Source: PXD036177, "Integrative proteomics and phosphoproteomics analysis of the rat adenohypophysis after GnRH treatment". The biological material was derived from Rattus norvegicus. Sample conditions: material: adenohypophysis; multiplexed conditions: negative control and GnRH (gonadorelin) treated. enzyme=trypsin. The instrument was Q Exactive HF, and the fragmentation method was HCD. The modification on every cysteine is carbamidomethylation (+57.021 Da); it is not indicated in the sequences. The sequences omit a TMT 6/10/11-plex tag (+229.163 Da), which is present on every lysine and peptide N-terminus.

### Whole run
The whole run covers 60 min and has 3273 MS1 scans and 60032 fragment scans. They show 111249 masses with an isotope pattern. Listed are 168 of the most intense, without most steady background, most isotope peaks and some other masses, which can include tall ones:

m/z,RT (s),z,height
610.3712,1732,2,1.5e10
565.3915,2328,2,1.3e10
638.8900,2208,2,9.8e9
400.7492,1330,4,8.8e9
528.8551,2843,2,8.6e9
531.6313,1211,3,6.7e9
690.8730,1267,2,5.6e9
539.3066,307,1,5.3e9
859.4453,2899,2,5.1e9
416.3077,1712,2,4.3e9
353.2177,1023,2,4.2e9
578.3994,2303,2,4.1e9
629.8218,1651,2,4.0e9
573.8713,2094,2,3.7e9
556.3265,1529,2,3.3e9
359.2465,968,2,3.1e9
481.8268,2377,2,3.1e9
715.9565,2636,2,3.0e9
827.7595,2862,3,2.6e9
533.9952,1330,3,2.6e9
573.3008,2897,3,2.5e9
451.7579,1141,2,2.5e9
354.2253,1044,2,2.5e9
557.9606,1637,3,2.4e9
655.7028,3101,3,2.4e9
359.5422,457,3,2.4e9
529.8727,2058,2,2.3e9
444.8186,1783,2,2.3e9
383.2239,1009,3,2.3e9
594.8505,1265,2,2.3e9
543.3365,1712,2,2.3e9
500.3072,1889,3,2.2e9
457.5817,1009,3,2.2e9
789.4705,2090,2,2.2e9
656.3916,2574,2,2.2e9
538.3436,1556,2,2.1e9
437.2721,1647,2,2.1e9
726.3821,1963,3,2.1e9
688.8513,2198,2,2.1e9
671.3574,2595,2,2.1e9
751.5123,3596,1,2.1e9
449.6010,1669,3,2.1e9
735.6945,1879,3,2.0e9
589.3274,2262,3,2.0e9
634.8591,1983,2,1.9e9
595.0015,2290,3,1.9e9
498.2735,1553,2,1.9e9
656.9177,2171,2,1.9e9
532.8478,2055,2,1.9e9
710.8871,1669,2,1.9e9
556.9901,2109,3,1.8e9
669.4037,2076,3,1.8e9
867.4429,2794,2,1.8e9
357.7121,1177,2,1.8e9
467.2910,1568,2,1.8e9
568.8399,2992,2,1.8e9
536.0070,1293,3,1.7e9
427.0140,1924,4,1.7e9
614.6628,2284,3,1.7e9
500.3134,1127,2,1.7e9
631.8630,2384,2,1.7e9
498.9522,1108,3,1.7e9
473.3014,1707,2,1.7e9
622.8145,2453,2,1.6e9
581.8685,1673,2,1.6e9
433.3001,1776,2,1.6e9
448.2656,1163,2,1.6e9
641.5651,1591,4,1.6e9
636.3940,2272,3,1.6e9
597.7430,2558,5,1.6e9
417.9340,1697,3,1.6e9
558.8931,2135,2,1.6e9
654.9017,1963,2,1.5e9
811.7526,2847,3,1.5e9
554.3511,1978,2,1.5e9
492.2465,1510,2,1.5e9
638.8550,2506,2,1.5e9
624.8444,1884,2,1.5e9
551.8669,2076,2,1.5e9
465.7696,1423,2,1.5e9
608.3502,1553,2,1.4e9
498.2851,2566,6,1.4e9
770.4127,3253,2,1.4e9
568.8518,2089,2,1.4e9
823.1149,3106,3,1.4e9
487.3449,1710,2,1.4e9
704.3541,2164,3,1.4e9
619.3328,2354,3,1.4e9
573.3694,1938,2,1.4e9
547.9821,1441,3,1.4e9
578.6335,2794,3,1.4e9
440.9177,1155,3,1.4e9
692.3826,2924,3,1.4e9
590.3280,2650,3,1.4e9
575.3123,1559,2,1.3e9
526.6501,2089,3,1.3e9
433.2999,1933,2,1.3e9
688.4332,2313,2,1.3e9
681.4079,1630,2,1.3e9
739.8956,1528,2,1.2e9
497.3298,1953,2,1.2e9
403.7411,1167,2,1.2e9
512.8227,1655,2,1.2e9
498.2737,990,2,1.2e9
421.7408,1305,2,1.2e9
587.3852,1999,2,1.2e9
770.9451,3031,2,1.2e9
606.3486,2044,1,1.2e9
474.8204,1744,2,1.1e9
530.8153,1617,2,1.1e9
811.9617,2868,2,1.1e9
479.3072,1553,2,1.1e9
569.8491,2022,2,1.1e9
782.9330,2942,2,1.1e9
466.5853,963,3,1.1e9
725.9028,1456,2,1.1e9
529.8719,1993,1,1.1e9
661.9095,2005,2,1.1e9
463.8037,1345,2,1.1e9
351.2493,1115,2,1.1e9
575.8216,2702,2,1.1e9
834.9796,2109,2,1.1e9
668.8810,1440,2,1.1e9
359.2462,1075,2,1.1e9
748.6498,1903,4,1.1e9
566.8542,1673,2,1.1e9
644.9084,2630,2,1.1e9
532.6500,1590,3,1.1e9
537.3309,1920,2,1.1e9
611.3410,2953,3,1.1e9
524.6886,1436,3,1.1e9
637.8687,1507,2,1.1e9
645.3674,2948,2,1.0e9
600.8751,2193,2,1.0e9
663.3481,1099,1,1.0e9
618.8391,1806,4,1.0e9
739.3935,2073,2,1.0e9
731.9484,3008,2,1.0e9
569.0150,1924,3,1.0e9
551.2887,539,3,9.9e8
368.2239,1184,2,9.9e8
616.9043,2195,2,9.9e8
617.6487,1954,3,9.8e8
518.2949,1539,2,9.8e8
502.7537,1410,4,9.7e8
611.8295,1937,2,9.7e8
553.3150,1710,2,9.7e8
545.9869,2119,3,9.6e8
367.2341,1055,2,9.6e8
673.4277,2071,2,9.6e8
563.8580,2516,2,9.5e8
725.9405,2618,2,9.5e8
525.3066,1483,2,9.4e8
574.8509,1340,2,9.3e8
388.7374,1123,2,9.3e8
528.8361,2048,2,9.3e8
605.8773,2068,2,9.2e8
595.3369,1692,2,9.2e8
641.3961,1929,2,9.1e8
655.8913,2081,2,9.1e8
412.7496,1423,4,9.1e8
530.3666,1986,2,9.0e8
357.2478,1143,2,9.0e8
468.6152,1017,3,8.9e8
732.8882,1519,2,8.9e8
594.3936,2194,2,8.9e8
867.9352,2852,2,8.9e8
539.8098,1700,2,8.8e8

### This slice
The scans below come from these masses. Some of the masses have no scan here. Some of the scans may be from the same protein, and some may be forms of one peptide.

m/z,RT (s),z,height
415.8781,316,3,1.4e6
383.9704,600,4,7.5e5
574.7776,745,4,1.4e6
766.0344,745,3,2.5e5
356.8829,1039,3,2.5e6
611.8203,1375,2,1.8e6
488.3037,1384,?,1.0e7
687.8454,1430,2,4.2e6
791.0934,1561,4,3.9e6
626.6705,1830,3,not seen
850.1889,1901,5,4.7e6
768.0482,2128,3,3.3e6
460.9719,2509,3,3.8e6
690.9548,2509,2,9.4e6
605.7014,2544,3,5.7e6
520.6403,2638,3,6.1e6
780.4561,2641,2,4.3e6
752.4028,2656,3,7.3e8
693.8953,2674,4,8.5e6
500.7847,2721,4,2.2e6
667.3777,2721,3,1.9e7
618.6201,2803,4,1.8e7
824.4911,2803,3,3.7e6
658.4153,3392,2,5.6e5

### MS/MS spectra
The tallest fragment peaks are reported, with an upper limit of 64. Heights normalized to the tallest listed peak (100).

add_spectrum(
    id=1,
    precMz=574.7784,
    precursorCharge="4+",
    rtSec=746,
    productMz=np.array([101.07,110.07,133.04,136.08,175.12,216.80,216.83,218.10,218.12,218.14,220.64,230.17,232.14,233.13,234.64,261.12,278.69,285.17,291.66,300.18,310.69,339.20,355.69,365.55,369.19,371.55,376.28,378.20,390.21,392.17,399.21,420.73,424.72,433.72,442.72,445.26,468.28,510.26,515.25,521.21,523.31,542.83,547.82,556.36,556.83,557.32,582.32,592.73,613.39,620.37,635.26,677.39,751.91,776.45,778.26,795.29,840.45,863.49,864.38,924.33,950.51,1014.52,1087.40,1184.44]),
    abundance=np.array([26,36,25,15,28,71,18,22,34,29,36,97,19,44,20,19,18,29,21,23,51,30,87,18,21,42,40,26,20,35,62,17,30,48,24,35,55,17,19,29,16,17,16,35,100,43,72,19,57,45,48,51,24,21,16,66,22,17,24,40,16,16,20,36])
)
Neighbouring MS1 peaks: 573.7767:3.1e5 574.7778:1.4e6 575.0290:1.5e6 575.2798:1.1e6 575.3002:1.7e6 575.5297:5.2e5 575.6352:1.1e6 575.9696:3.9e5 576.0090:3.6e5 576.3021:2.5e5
Labelled peaks: y1 +R 175.12, y2 +G 232.14, y3 +C 392.17, y4 +E 521.21, y5 +N 635.26, y6 +C 795.29, y7 +E 924.33, y8 +Y 1087.40, y9 +P 1184.44, y9++ 592.73, y12++ +GEK 864.38, b2 +TH 468.28, b2++ 234.64, b3++ +T 285.17, b5++ +GE 378.20, b6++ +K 556.83, b6+++ 371.55, y6-NH3 778.26, b5-H2O++ 369.19, b6-H2O++ 547.82, H immonium 110.07, C(cam) immonium 133.04, Y immonium 136.08, intact tag 230.17
Best match: THTGEKPYECNECGR
Chance of being right: 0.99
Alternative assignments: none
From: Zinc finger protein 436 (Zfp46, A0A8I6GFA5)

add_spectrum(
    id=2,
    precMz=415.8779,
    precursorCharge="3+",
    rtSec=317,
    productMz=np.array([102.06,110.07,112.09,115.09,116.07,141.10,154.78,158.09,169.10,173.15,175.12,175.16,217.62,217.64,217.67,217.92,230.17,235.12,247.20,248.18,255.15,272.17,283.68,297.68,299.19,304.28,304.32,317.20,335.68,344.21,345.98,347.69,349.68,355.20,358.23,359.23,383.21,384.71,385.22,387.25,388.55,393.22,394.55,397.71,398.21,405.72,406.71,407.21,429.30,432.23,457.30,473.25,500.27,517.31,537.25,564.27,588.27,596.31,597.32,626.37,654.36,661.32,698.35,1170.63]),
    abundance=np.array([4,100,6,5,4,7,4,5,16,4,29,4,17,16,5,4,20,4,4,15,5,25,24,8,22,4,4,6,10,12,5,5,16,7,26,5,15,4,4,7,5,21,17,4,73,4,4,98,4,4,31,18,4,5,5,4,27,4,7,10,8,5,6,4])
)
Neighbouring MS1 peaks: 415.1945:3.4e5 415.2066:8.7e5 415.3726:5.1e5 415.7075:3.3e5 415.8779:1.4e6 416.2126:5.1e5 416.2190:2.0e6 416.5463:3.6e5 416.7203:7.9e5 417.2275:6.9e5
Labelled peaks: y1 +R 175.12, y4 +TNM(+15.99) 537.25, b1 +Q 358.23, b2 +V 457.30, b3++ +H 297.68, b4++ +D 355.20, b5++ +T 405.72, y1-NH3 158.09, y4-CH4SO 473.25, y5-CH4SO 588.27, a2 429.30, p-CH4SO+++ 394.55, H immonium 110.07, R-NH3 immonium 112.09, intact tag 230.17
Best match: QVHDTNM(+15.99)R
Chance of being right: 0.95
Alternative assignments: none
From: Synaptic vesicle glycoprotein 2A (Sv2a, Q02563) (or a close relative)

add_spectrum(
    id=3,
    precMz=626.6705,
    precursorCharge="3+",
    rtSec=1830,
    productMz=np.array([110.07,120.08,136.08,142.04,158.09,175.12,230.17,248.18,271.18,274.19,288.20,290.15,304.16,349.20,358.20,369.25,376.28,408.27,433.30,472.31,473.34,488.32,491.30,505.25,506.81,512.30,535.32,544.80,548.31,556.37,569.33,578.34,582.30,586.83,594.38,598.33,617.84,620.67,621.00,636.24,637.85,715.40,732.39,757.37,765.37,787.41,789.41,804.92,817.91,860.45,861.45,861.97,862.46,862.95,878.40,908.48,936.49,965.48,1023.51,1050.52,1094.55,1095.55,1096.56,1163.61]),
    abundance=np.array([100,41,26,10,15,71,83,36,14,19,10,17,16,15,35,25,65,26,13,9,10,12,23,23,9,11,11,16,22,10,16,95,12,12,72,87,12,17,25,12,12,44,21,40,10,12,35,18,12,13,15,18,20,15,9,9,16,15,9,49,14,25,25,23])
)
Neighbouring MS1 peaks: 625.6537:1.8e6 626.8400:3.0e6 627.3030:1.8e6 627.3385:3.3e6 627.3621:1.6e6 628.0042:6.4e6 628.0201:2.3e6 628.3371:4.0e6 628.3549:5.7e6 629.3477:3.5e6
Labelled peaks: y1 +K 376.28, y2 +D 491.30, y3 +S 578.34, y4 +H 715.40, y4++ 358.20, b3 +GPQ 512.30, b4 +G 569.33, b5 +Y 732.39, b6 +G 789.41, b7 +F 936.49, b8 +N 1050.52, b9 +L 1163.61, y4-H2O++ 349.20, y12-H2O++ 787.41, p-H2O+++ 620.67, p-NH3+++ 621.00, H immonium 110.07, F immonium 120.08, Y immonium 136.08, intact tag 230.17
Best match: GPQGYGFNLHSDK
Chance of being right: 0.99
Alternative assignments: none
From: Na(+)/H(+) exchange regulatory cofactor NHE-RF2 (Nherf2, Q920G2)

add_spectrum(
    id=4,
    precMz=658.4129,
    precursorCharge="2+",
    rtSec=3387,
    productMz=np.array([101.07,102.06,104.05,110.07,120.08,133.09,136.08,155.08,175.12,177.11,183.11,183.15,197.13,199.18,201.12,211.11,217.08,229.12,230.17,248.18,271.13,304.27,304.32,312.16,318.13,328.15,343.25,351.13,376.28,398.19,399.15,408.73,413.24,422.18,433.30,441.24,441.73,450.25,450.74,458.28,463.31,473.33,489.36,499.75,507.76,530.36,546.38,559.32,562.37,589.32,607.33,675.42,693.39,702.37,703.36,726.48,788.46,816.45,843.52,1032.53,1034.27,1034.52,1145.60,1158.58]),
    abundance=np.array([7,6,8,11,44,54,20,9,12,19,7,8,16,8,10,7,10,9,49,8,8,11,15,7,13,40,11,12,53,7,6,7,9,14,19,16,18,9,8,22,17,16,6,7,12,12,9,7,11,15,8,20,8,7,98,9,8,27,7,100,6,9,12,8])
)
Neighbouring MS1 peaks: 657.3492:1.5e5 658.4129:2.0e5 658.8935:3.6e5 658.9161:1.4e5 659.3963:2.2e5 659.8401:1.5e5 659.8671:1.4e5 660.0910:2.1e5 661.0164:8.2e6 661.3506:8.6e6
Labelled peaks: -
Best match: unidentified

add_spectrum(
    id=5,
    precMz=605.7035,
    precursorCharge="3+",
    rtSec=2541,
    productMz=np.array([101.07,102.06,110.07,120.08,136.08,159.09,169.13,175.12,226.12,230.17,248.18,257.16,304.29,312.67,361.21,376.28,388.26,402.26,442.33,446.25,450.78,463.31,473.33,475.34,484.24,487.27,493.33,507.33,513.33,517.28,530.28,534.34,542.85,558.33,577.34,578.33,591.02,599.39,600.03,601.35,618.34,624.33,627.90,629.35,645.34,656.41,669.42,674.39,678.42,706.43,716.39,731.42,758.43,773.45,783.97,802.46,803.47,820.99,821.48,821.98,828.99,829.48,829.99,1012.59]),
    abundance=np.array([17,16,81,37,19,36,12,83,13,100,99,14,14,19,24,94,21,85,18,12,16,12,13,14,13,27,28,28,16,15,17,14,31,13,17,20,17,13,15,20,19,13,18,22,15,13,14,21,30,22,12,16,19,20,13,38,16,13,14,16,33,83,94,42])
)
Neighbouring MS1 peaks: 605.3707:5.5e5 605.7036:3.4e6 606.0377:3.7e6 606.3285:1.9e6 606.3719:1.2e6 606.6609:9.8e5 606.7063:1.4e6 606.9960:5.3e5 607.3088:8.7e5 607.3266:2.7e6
Labelled peaks: y1 +R 175.12, y5 618.34, y6 +L 731.42, y7 +A 802.46, y9 +PI 1012.59, b3++ +SKE 402.26, b4++ +P 450.78, b5++ +I 507.33, b6++ +A 542.85, b7++ +L 599.39, b8++ +G 627.90, b9++ +T 678.42, b11++ +WV 820.99, y2-NH3 257.16, b9-H2O++ 669.42, p-NH3+++ 600.03, E immonium 102.06, W immonium 159.09, intact tag 230.17
Best match: SKEPIALGTWVR
Chance of being right: 0.99
Alternative assignments: none
From: Agrin (Agrn, P25304)

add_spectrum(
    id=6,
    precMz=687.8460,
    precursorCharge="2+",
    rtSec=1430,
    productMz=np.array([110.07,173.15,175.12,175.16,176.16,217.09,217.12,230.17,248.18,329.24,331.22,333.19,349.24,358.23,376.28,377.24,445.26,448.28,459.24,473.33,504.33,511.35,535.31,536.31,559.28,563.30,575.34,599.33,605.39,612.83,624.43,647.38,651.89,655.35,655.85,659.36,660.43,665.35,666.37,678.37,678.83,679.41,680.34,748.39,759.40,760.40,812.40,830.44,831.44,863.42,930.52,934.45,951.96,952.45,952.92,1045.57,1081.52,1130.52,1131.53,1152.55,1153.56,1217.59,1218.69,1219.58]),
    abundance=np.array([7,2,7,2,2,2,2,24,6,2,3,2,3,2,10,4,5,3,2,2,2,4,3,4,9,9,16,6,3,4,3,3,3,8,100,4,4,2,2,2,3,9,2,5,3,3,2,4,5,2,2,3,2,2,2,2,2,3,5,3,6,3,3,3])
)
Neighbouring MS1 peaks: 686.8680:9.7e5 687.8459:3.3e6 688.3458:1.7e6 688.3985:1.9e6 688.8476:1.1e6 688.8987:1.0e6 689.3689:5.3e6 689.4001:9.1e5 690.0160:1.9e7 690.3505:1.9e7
Labelled peaks: y1 +K 376.28, y2 +C 536.31, y3 +E 665.35, b1 +F 377.24, b2 +A 448.28, b3 +D 563.30, y4-CH4SO 748.39, y5-CH4SO 863.42, y6-CH4SO 934.45, a1 349.24, a3 535.31, p-CH4SO++ 655.85, p-H2O++ 678.83, intact tag 230.17
Best match: FADM(+15.99)ECK
Chance of being right: 0.90
Alternative assignments: none
From: Pre-mRNA-splicing factor SYF1 (Xab2, Q99PK0)
Another precursor seems to contribute: QSPGPCGSEVATVPETGR [z=3] - y1 175.12, y3 333.19, b2 445.26, y5 559.28, b4 599.33, y7 759.40, y8 830.44

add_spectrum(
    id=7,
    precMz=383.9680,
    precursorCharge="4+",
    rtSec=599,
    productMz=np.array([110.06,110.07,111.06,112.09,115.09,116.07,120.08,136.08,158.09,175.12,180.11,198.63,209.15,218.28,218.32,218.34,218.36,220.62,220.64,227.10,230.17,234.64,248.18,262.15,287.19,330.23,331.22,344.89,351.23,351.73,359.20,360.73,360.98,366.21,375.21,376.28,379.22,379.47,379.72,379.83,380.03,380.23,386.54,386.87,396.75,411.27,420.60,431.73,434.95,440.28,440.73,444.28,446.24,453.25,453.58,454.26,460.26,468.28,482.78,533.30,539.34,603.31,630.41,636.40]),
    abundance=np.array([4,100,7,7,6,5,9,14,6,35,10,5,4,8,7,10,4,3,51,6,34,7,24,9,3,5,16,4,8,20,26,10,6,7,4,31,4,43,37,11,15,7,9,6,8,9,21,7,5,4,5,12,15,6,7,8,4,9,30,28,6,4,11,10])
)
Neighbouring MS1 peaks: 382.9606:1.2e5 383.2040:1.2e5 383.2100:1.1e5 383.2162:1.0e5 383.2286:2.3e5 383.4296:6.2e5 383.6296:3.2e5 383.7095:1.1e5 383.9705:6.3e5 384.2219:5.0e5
Labelled peaks: y1 +K 376.28, y2 +Y 539.34, y3 +P 636.40, y4++ +R 396.75, y5++ +D 454.26, y6++ +G 482.78, y7++ +T 533.30, b1 +T 331.22, b2 +H 468.28, b2++ 234.64, b8+++ 386.54, b6-NH3++ 440.73, a2 440.28, p-H2O++++ 379.47, p-NH3++++ 379.72, H immonium 110.07, R-NH3 immonium 112.09, Y immonium 136.08, intact tag 230.17
Best match: THTGDRPYK
Chance of being right: 0.90
Alternative assignments: none
From: Zinc finger protein 436 (Zfp46, A0A8I6GFA5)

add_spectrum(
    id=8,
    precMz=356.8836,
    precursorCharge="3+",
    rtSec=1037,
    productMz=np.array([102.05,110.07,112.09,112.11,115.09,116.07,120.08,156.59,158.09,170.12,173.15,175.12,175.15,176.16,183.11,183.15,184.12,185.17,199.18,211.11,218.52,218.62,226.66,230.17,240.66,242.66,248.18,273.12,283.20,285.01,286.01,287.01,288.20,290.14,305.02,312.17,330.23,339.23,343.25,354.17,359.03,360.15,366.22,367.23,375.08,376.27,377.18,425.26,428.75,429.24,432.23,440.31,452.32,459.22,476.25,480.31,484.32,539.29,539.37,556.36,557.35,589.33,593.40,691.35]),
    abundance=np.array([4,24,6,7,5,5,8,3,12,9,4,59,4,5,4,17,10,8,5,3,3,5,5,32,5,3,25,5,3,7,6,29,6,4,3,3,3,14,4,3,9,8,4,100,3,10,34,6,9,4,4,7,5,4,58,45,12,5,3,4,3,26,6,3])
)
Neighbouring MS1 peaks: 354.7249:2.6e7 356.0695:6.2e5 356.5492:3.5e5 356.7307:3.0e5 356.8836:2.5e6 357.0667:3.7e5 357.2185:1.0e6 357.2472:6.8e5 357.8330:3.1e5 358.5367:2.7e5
Labelled peaks: y1 +R 175.12, y2 +D 290.14, y3 +S 377.18, y4 +V 476.25, y5 +L 589.33, b1 +H 367.23, b1++ 184.12, b2 +I 480.31, b2++ 240.66, b3 +L 593.40, y1-NH3 158.09, y2-NH3 273.12, y3-NH3 360.15, y4-NH3 459.22, a1 339.23, a2 452.32, H immonium 110.07, R-NH3 immonium 112.09, intact tag 230.17
Best match: HILVSDR
Chance of being right: 0.90
Alternative assignments: none
From: Carbohydrate sulfotransferase (Chst14, B2GV63)

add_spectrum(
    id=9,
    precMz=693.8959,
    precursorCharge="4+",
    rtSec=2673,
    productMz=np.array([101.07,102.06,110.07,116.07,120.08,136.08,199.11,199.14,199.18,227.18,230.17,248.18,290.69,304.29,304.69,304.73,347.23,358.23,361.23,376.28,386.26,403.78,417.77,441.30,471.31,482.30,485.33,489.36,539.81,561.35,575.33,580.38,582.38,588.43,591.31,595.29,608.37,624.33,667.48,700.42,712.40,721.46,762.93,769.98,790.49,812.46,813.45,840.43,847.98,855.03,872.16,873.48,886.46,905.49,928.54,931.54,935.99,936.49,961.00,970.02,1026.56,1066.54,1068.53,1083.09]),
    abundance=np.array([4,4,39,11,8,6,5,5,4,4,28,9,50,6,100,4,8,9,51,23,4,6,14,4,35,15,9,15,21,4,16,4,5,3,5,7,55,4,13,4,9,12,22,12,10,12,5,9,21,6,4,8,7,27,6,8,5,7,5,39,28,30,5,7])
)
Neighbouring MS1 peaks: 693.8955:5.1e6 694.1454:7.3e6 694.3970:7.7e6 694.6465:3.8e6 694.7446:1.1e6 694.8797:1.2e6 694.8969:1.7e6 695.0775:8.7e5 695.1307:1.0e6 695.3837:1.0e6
Labelled peaks: y1 +P 116.07, y7 840.43, y9 +PE 1066.54, y10++ +K 712.40, y11++ +T 762.93, y12++ +V 812.46, y13++ +A 847.98, y14++ +D 905.49, y15++ +E 970.02, y16++ +L 1026.56, y17++ +L 1083.09, b1 +Q 358.23, b2 +L 471.31, b3 +H 608.37, b3++ 304.69, b4 +L 721.46, b4++ 361.23, b5++ +L 417.77, b6++ +E 482.30, b7++ +D 539.81, b8++ +A 575.33, y2-H2O 199.11, a3 580.38, int. LL-CO 199.18, int. LL 227.18, Q immonium 101.07, E immonium 102.06, H immonium 110.07, intact tag 230.17
Best match: QLHLLEDAVTKPELRPCPTP
Chance of being right: 0.99
Alternative assignments: none
From: Agrin (Agrn, P25304)

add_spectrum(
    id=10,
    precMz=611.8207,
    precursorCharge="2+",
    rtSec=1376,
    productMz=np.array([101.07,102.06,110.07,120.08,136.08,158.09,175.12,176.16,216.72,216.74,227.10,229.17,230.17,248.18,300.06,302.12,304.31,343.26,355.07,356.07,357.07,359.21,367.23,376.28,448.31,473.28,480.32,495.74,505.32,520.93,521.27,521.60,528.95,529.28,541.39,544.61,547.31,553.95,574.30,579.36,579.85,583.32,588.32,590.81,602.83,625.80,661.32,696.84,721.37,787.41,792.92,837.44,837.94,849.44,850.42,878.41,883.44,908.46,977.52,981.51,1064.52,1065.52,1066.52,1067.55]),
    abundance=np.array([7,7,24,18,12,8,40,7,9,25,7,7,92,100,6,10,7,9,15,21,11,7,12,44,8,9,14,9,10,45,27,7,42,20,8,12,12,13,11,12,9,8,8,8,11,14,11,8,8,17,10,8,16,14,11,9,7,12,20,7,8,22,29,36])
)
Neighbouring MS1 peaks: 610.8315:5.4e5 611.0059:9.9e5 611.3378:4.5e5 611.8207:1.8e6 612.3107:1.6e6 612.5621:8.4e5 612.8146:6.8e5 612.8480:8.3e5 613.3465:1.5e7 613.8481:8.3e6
Labelled peaks: y1 +R 175.12, b6 878.41, y1-NH3 158.09, p-H2O++ 602.83, E immonium 102.06, intact tag 230.17
Best match: METASELGR
Chance of being right: 0.40
Alternative assignments: another sequence or form 0.60
From: Pre-mRNA-splicing factor SYF1 (Xab2, Q99PK0), if the peptide is right

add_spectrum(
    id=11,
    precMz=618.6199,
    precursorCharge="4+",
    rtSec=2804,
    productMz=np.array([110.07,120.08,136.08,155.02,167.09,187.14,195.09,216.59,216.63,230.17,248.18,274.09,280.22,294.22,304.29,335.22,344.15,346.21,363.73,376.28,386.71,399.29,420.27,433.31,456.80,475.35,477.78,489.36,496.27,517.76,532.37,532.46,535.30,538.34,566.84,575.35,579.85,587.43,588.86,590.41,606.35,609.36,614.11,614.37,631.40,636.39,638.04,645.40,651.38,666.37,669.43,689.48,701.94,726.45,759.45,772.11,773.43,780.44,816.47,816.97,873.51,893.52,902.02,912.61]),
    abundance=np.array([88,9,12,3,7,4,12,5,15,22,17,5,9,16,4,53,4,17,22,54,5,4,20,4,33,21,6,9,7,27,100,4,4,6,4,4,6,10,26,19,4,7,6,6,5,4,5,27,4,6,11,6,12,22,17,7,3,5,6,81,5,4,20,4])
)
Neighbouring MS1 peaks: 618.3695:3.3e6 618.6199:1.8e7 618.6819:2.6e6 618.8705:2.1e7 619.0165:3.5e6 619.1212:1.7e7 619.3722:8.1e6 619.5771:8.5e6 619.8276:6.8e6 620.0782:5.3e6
Labelled peaks: y1 +K 376.28, y2 +V 475.35, y3 +G 532.37, y4 +H 669.43, y4++ 335.22, y5 +G 726.45, y5++ 363.73, y6++ +I 420.27, y7++ +D 477.78, y8++ +D 535.30, y12++ 780.44, b1 +K 587.43, b1++ 294.22, b3++ +PI 399.29, b4++ +D 456.80, b5++ +Y 538.34, b6++ +T 588.86, b7++ +I 645.40, b8++ +L 701.94, b9++ +D 759.45, b10++ +D 816.97, b11++ +I 873.51, b12++ +G 902.02, b14+++ +HG 666.37, b6-H2O++ 579.85, b7-H2O++ 636.39, b12-NH3++ 893.52, p-H2O++++ 614.11, p-NH3++++ 614.37, int. GH-CO 167.09, int. GH 195.09, int. LDD 344.15, H immonium 110.07, Y immonium 136.08, intact tag 230.17
Best match: KPIDYTILDDIGHGVK
Chance of being right: 0.99
Alternative assignments: none
From: a variant or close relative of Abl interactor 1 (Abi1, Q9QZM5)

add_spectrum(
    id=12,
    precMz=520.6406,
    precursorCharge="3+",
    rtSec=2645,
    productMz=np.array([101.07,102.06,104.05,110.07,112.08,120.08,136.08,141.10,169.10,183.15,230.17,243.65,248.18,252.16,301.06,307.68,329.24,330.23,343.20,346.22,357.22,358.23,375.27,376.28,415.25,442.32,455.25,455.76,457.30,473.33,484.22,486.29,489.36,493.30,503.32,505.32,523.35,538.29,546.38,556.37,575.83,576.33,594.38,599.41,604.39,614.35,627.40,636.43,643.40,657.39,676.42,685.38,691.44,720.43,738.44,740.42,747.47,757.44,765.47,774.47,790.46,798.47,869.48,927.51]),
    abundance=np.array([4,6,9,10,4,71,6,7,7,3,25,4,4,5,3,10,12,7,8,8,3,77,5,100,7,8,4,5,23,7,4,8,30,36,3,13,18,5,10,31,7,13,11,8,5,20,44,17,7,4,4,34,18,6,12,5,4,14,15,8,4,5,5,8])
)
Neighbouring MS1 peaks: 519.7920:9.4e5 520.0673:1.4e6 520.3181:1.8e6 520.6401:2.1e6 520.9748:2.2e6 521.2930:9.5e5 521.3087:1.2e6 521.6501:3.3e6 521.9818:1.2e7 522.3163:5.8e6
Labelled peaks: y1 +K 376.28, y2 +F 523.35, y3 +A 594.38, y4 +P 691.44, y4++ 346.22, y6++ +SM 455.25, b1 +V 329.24, b2 +Q 457.30, b5 +PPS 738.44, b6 +M 869.48, b5-H2O 720.43, int. PSMPA 484.22, Q immonium 101.07, M immonium 104.05, F immonium 120.08, intact tag 230.17, y6++ isotope 455.76
Best match: VQPPSMPAFK
Chance of being right: 0.99
Alternative assignments: none
From: Agrin (Agrn, P25304)

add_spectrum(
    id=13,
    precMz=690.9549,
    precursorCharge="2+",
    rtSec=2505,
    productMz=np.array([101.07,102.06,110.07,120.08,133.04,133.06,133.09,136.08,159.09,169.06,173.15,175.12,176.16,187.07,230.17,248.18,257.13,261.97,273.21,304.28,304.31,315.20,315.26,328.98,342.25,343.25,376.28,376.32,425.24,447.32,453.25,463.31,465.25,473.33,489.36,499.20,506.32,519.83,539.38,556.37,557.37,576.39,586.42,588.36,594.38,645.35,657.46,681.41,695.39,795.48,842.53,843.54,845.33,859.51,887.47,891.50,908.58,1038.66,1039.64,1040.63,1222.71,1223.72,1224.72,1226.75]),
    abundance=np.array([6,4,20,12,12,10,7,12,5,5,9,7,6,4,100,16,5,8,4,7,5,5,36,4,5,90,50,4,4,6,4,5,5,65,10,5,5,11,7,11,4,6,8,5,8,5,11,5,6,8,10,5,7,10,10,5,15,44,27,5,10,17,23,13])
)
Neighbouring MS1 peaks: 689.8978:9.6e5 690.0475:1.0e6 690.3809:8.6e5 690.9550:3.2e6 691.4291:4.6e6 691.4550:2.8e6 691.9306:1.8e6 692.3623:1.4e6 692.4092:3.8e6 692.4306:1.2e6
Labelled peaks: y1 +K 376.28, y2 +P 473.33, y3 +L 586.42, y4 +A 657.46, y6 +GQ 842.53, y8 +PV 1038.66, y8++ 519.83, b1 +L 343.25, b3 +PV 539.38, b6 +GQA 795.48, b7 +L 908.58, a1 315.26, int. GQA 257.13, Q immonium 101.07, intact tag 230.17
Best match: LPVGQALPK
Chance of being right: 0.98
Alternative assignments: none
From: Agrin (Agrn, P25304)

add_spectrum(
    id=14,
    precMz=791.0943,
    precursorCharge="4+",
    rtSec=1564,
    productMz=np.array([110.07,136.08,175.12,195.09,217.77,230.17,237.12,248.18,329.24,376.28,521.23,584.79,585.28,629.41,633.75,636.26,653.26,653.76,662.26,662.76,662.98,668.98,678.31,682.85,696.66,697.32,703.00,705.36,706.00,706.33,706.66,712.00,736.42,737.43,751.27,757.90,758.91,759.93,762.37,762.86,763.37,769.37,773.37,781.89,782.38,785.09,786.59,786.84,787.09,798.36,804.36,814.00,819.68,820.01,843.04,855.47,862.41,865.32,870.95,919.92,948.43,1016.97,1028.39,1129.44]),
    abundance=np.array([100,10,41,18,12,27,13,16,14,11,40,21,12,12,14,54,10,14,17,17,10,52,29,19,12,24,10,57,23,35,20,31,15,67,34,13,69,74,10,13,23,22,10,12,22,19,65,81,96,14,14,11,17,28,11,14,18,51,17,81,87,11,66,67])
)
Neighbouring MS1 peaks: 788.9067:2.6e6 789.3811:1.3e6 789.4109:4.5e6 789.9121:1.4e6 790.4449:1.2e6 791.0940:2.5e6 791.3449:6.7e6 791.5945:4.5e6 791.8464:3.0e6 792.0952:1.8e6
Labelled peaks: y1 +R 175.12, y3 +CW 521.23, y4 +D 636.26, y5 +N(+0.98) 751.27, y6 +N 865.32, y7 +Y 1028.39, y8 +T 1129.44, y9++ +H 633.75, y10++ +G 662.26, y20+++ 819.68, b1 +V 329.24, b4 +TCD 705.36, b5 +G 762.37, b8++ +SYR 584.79, b10++ +PV 682.85, b11++ +C 762.86, b12++ +A 798.36, b13++ +Q 862.41, b14++ +D 919.92, b15++ +G 948.43, b16++ +H 1016.97, b16+++ 678.31, b17+++ +T 712.00, b19+++ +YN 804.36, y10-H2O++ 653.26, y10-NH3++ 653.76, p-H2O++++ 786.59, p-NH3++++ 786.84, int. GH 195.09, H immonium 110.07, Y immonium 136.08, intact tag 230.17, y10++ isotope 662.76, p-NH3++++ isotope 787.09, y20+++ isotope 820.01
Best match: VTCDGSYRPVCAQDGHTYNN(+0.98)DCWR
Chance of being right: 0.95
Alternative assignments: none
From: Agrin (Agrn, P25304)

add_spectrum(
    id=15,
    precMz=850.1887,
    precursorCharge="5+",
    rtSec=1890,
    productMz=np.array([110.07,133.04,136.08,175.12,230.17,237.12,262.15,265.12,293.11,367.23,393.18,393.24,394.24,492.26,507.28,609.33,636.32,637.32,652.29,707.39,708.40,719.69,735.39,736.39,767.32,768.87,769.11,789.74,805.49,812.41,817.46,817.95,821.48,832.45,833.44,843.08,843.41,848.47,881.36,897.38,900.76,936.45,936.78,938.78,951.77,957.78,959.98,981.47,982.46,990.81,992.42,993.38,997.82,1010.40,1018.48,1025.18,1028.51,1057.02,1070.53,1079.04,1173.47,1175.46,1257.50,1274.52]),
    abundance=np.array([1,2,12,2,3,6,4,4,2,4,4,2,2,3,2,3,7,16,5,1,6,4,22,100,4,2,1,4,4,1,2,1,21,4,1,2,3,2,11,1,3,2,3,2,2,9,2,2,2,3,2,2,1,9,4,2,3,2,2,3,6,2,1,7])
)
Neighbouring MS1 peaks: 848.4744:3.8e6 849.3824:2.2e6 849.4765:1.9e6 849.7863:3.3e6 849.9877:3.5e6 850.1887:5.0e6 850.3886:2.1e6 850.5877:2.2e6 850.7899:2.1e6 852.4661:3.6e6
Labelled peaks: y1 +R 175.12, y2 +S 262.15, y4 +VM 492.26, y5 +C 652.29, y6 +D 767.32, y7 +N 881.36, y8 +E 1010.40, y9 +Y 1173.47, y10 +T 1274.52, b1 +H 367.23, b14++ 959.98, b15++ +H 1028.51, b16++ +T 1079.04, b16+++ 719.69, b18+++ +PI 789.74, b19+++ +C 843.08, b22+++ +GDD 938.78, b23+++ +G 957.78, b24+++ +V 990.81, y8-NH3 993.38, y10-NH3 1257.50, b16-NH3++ 1070.53, H immonium 110.07, C(cam) immonium 133.04, Y immonium 136.08, intact tag 230.17, b19+++ isotope 843.41
Best match: HPEM(+15.99)LLRPENCPAQHTPICGDDGVTYENDCVMSR with an M+3 precursor
Chance of being right: 0.45
Alternative assignments: HP(+15.99)EMLLRPENCPAQHTPICGDDGVTYENDCVMSR with an M+3 precursor 0.35; HPEMLLRP(+15.99)ENCPAQHTPICGDDGVTYENDCVMSR with an M+3 precursor 0.10; HPEMLLRPENCP(+15.99)AQHTPICGDDGVTYENDCVMSR with an M+3 precursor 0.10
The doubt is over which residue is modified.
From: Agrin (Agrn, P25304)

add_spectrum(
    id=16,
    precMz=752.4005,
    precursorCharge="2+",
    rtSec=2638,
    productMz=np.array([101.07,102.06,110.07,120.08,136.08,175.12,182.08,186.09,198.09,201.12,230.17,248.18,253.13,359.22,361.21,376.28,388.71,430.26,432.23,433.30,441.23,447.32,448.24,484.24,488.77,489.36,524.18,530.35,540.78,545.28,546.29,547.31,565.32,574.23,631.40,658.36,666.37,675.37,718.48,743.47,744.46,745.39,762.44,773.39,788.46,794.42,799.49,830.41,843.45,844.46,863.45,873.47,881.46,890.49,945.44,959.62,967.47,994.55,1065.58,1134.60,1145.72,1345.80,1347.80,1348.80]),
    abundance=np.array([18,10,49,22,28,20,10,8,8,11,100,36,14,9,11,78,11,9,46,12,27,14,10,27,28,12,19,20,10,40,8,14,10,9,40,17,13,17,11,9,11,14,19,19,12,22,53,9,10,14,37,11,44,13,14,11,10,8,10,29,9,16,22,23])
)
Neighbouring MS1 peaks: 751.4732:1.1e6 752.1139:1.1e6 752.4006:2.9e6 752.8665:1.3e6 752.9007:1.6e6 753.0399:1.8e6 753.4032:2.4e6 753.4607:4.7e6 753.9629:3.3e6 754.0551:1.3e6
Labelled peaks: y1 +Y 182.08, b3 +AYT 565.32, b4 +T 666.37, b5 +Q 794.42, b6 +S 881.46, b7 +L 994.55, b8 +A 1065.58, b3-H2O 547.31, b6-H2O 863.45, b9-H2O 1134.60, Q immonium 101.07, Y immonium 136.08, intact tag 230.17
Best match: AYTTQSLASVAY
Chance of being right: 0.99
Alternative assignments: none
From: Abl interactor 1 (Abi1, Q9QZM5)

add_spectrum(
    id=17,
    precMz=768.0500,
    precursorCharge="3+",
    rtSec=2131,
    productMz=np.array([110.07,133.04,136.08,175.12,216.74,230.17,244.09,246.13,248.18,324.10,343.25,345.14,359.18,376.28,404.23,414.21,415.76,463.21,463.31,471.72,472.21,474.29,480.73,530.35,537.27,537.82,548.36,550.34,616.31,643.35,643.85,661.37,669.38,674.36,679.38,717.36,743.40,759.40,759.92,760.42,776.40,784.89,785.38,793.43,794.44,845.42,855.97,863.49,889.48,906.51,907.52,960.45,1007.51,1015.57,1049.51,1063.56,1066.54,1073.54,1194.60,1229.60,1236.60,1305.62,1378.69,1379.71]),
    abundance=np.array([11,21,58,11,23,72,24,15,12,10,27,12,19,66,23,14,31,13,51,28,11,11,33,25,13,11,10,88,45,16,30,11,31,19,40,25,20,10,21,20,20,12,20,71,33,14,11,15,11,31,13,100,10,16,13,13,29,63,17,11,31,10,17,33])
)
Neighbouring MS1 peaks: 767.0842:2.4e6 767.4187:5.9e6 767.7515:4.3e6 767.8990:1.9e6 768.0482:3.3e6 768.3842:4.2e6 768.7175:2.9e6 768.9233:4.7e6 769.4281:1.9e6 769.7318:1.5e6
Labelled peaks: y1 +K 376.28, y2 +S 463.31, y3 +S 550.34, y4 +E 679.38, y5 +N 793.43, y6 +L 906.51, y7 +C 1066.54, y8 +Y 1229.60, b2 +SS 404.23, b4 +PD 616.31, b5 +T 717.36, b6 +Q 845.42, b7 +D 960.45, b8 +L 1073.54, b9 +Y 1236.60, y4-H2O 661.37, y5-NH3 776.40, y6-NH3 889.48, y7-NH3 1049.51, int. QD 244.09, int. YC 324.10, int. DTQ 345.14, C(cam) immonium 133.04, Y immonium 136.08, intact tag 230.17
Best match: SSPDTQDLYCLNESSK
Chance of being right: 0.99
Alternative assignments: none
From: BDNF/NT-3 growth factors receptor (Ntrk2, Q63604)

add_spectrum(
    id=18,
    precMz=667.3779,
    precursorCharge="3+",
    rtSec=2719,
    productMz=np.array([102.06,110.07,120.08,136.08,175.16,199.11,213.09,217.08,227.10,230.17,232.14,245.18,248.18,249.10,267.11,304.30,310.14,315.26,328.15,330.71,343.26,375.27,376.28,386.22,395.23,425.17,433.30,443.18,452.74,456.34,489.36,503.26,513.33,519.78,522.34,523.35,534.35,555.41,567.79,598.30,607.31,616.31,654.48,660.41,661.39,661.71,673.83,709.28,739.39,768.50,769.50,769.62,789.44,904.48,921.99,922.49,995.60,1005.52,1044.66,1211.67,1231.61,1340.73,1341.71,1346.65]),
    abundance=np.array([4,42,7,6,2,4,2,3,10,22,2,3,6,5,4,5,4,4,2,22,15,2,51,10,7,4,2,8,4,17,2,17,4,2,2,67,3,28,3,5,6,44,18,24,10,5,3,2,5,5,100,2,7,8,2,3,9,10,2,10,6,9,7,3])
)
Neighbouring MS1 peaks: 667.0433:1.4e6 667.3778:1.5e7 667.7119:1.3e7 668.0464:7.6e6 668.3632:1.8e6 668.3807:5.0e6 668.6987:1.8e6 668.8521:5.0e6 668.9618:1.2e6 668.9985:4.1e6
Labelled peaks: y1 +K 376.28, y2 +F 523.35, y3 +H 660.41, y3++ 330.71, y4++ +E 395.23, y5 +D 904.48, y5++ 452.74, y6 +T 1005.52, y6++ 503.26, y7++ +E 567.79, y8 +P 1231.61, y8++ 616.31, y9 +D 1346.65, y9++ 673.83, b1 +L 343.26, b2 +L 456.34, b3 +V 555.41, b4 +V 654.48, b5 +D 769.50, b7 +PE 995.60, b9 +TD 1211.67, b10 +E 1340.73, b11++ +H 739.39, y4-H2O++ 386.22, y8-H2O++ 607.31, a1 315.26, int. PE-CO 199.11, int. DP 213.09, int. TD 217.08, int. PE 227.10, int. EH-H2O 249.10, int. EH 267.11, int. PET-H2O 310.14, int. PET 328.15, int. DPET 443.18, int. PETDEH 709.28, E immonium 102.06, H immonium 110.07, F immonium 120.08, intact tag 230.17
Best match: LLVVDPETDEHFK
Chance of being right: 0.99
Alternative assignments: none
From: Na(+)/H(+) exchange regulatory cofactor NHE-RF2 (Nherf2, Q920G2)

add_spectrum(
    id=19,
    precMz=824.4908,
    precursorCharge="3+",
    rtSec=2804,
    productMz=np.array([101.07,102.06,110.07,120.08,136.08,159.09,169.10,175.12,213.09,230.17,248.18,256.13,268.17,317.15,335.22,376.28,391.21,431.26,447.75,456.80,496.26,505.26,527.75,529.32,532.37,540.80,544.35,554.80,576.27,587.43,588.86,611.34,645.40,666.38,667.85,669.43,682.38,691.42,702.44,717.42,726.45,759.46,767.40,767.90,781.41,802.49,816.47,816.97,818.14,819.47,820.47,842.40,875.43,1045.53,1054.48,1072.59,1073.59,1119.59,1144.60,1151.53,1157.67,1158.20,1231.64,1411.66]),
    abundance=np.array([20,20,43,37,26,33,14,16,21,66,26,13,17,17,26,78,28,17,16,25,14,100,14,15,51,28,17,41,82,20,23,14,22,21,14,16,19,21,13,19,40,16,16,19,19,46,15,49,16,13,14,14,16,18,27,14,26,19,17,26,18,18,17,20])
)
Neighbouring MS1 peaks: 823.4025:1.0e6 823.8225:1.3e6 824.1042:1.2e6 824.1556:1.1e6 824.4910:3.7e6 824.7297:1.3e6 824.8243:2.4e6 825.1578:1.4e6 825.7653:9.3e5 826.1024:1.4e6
Same neutral mass as scan 11, in a different charge state and at about the same time. Shared peaks include that scan's b7++, b9++, b10++, y1, y3, y4, y4++ and y5.
Labelled peaks: y1 +K 376.28, y3 +GV 532.37, y4 +H 669.43, y4++ 335.22, y5 +G 726.45, b1 +K 587.43, b4++ +PID 456.80, b6++ +YT 588.86, b7++ +I 645.40, b9++ +LD 759.46, b10++ +D 816.97, b5-H2O++ 529.32, H immonium 110.07, Y immonium 136.08, intact tag 230.17
Best match: KPIDYTILDDIGHGVK
Chance of being right: 0.99
Alternative assignments: none
From: a variant or close relative of Abl interactor 1 (Abi1, Q9QZM5)

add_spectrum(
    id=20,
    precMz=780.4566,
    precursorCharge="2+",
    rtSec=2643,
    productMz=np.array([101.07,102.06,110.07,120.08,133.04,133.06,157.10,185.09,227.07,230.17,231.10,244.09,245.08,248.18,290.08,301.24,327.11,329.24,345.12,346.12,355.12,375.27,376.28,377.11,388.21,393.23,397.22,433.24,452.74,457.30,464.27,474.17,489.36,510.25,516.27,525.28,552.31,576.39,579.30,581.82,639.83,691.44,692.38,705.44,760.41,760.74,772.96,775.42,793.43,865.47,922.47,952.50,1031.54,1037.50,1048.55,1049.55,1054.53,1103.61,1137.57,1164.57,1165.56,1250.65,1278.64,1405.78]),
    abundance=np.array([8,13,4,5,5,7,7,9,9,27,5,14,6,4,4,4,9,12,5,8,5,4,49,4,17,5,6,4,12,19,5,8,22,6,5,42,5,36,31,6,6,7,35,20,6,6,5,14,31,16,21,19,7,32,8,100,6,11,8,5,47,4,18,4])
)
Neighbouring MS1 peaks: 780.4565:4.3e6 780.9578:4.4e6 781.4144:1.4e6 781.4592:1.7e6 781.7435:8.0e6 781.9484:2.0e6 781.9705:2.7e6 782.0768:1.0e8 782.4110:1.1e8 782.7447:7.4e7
Same neutral mass as scan 12, at another charge and at about the same time. Recurring here: scan 12's b1, b2 and y1.
Labelled peaks: y1 +K 376.28, y8 1103.61, y8++ 552.31, b1 +V 329.24, b2 +Q 457.30, a1 301.24, Q immonium 101.07, F immonium 120.08, intact tag 230.17
Best match: VQPPSMPAFK
Chance of being right: 0.90
Alternative assignments: none
From: Agrin (Agrn, P25304)

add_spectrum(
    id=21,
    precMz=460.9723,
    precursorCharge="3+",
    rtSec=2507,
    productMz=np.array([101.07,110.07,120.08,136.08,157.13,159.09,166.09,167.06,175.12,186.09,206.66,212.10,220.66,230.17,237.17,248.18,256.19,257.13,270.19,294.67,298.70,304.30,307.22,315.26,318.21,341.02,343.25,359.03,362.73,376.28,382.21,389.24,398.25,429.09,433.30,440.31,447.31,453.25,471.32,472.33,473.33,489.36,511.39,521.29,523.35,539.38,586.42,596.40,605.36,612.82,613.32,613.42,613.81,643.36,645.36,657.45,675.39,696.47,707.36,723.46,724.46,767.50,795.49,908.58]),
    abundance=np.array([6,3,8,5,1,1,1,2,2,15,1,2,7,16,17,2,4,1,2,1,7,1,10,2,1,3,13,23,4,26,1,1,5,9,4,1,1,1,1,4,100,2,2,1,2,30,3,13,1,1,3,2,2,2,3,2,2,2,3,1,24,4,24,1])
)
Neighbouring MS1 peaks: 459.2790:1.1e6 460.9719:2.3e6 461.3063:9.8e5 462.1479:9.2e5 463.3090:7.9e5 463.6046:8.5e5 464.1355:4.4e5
The same neutral mass as scan 13, at another charge and at about the same time. Recurring here: that scan's b1, b3, b6, b7, y1, y2, y3 and y4.
Labelled peaks: y1 +K 376.28, y2 +P 473.33, y2++ 237.17, y3 +L 586.42, y4 +A 657.45, b1 +L 343.25, b2 +P 440.31, b3 +V 539.38, b4 +G 596.40, b5 +Q 724.46, b6 +A 795.49, b7 +L 908.58, a1 315.26, a3 511.39, a5 696.47, a6 767.50, int. GQ 186.09, int. GQA 257.13, int. PVGQ 382.21, int. PVGQA 453.25, Q immonium 101.07, intact tag 230.17
Best match: LPVGQALPK
Chance of being right: 0.99
Alternative assignments: none
From: Agrin (Agrn, P25304)

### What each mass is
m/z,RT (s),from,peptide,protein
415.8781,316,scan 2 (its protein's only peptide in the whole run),QVHDTNM(+15.99)R,Sv2a (or a close relative) (rests on one peptide)
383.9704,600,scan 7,THTGDRPYK,Zfp46
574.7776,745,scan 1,THTGEKPYECNECGR,Zfp46
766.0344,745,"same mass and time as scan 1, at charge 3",THTGEKPYECNECGR,Zfp46
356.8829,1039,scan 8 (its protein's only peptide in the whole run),HILVSDR,Chst14 (rests on one peptide)
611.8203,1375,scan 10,METASELGR (only a guess),"Xab2, if the peptide is right"
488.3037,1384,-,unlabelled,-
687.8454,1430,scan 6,FADM(+15.99)ECK,Xab2
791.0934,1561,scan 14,VTCDGSYRPVCAQDGHTYNN(+0.98)DCWR,Agrn
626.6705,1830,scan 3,GPQGYGFNLHSDK,Nherf2
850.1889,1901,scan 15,HPEM(+15.99)LLRPENCPAQHTPICGDDGVTYENDCVMSR with an M+3 precursor (site uncertain),Agrn
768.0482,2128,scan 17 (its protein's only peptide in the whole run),SSPDTQDLYCLNESSK,Ntrk2 (rests on one peptide)
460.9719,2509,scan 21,LPVGQALPK,Agrn
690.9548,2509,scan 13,LPVGQALPK,Agrn
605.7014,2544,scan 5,SKEPIALGTWVR,Agrn
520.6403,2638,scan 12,VQPPSMPAFK,Agrn
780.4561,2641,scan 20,VQPPSMPAFK,Agrn
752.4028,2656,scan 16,AYTTQSLASVAY,Abi1
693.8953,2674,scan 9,QLHLLEDAVTKPELRPCPTP,Agrn
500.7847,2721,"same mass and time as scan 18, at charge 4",LLVVDPETDEHFK,Nherf2
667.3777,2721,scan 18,LLVVDPETDEHFK,Nherf2
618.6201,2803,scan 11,KPIDYTILDDIGHGVK,a variant or close relative of Abi1
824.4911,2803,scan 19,KPIDYTILDDIGHGVK,a variant or close relative of Abi1
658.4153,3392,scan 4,unlabelled,-

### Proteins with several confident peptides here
- Scans 1 and 7: 2 peptides of Zinc finger protein 436 (Zfp46, A0A8I6GFA5). These scans cover residues 141-149 and 253-267 of its 452 residues.
- Scans 3 and 18: 2 peptides of Na(+)/H(+) exchange regulatory cofactor NHE-RF2 (Nherf2, Q920G2). These scans cover residues 157-169 and 225-237 of its 337 residues.
- Scans 5, 9, 12, 13, 14, 15, 20 and 21: 6 peptides of Agrin (Agrn, P25304). These scans cover residues 234-267, 314-337, 1260-1269, 1606-1617, 1913-1921 and 1940-1959 of its 1959 residues.
- Scans 11, 16 and 19: 2 peptides of Abl interactor 1 (Abi1, Q9QZM5) or of its close relatives.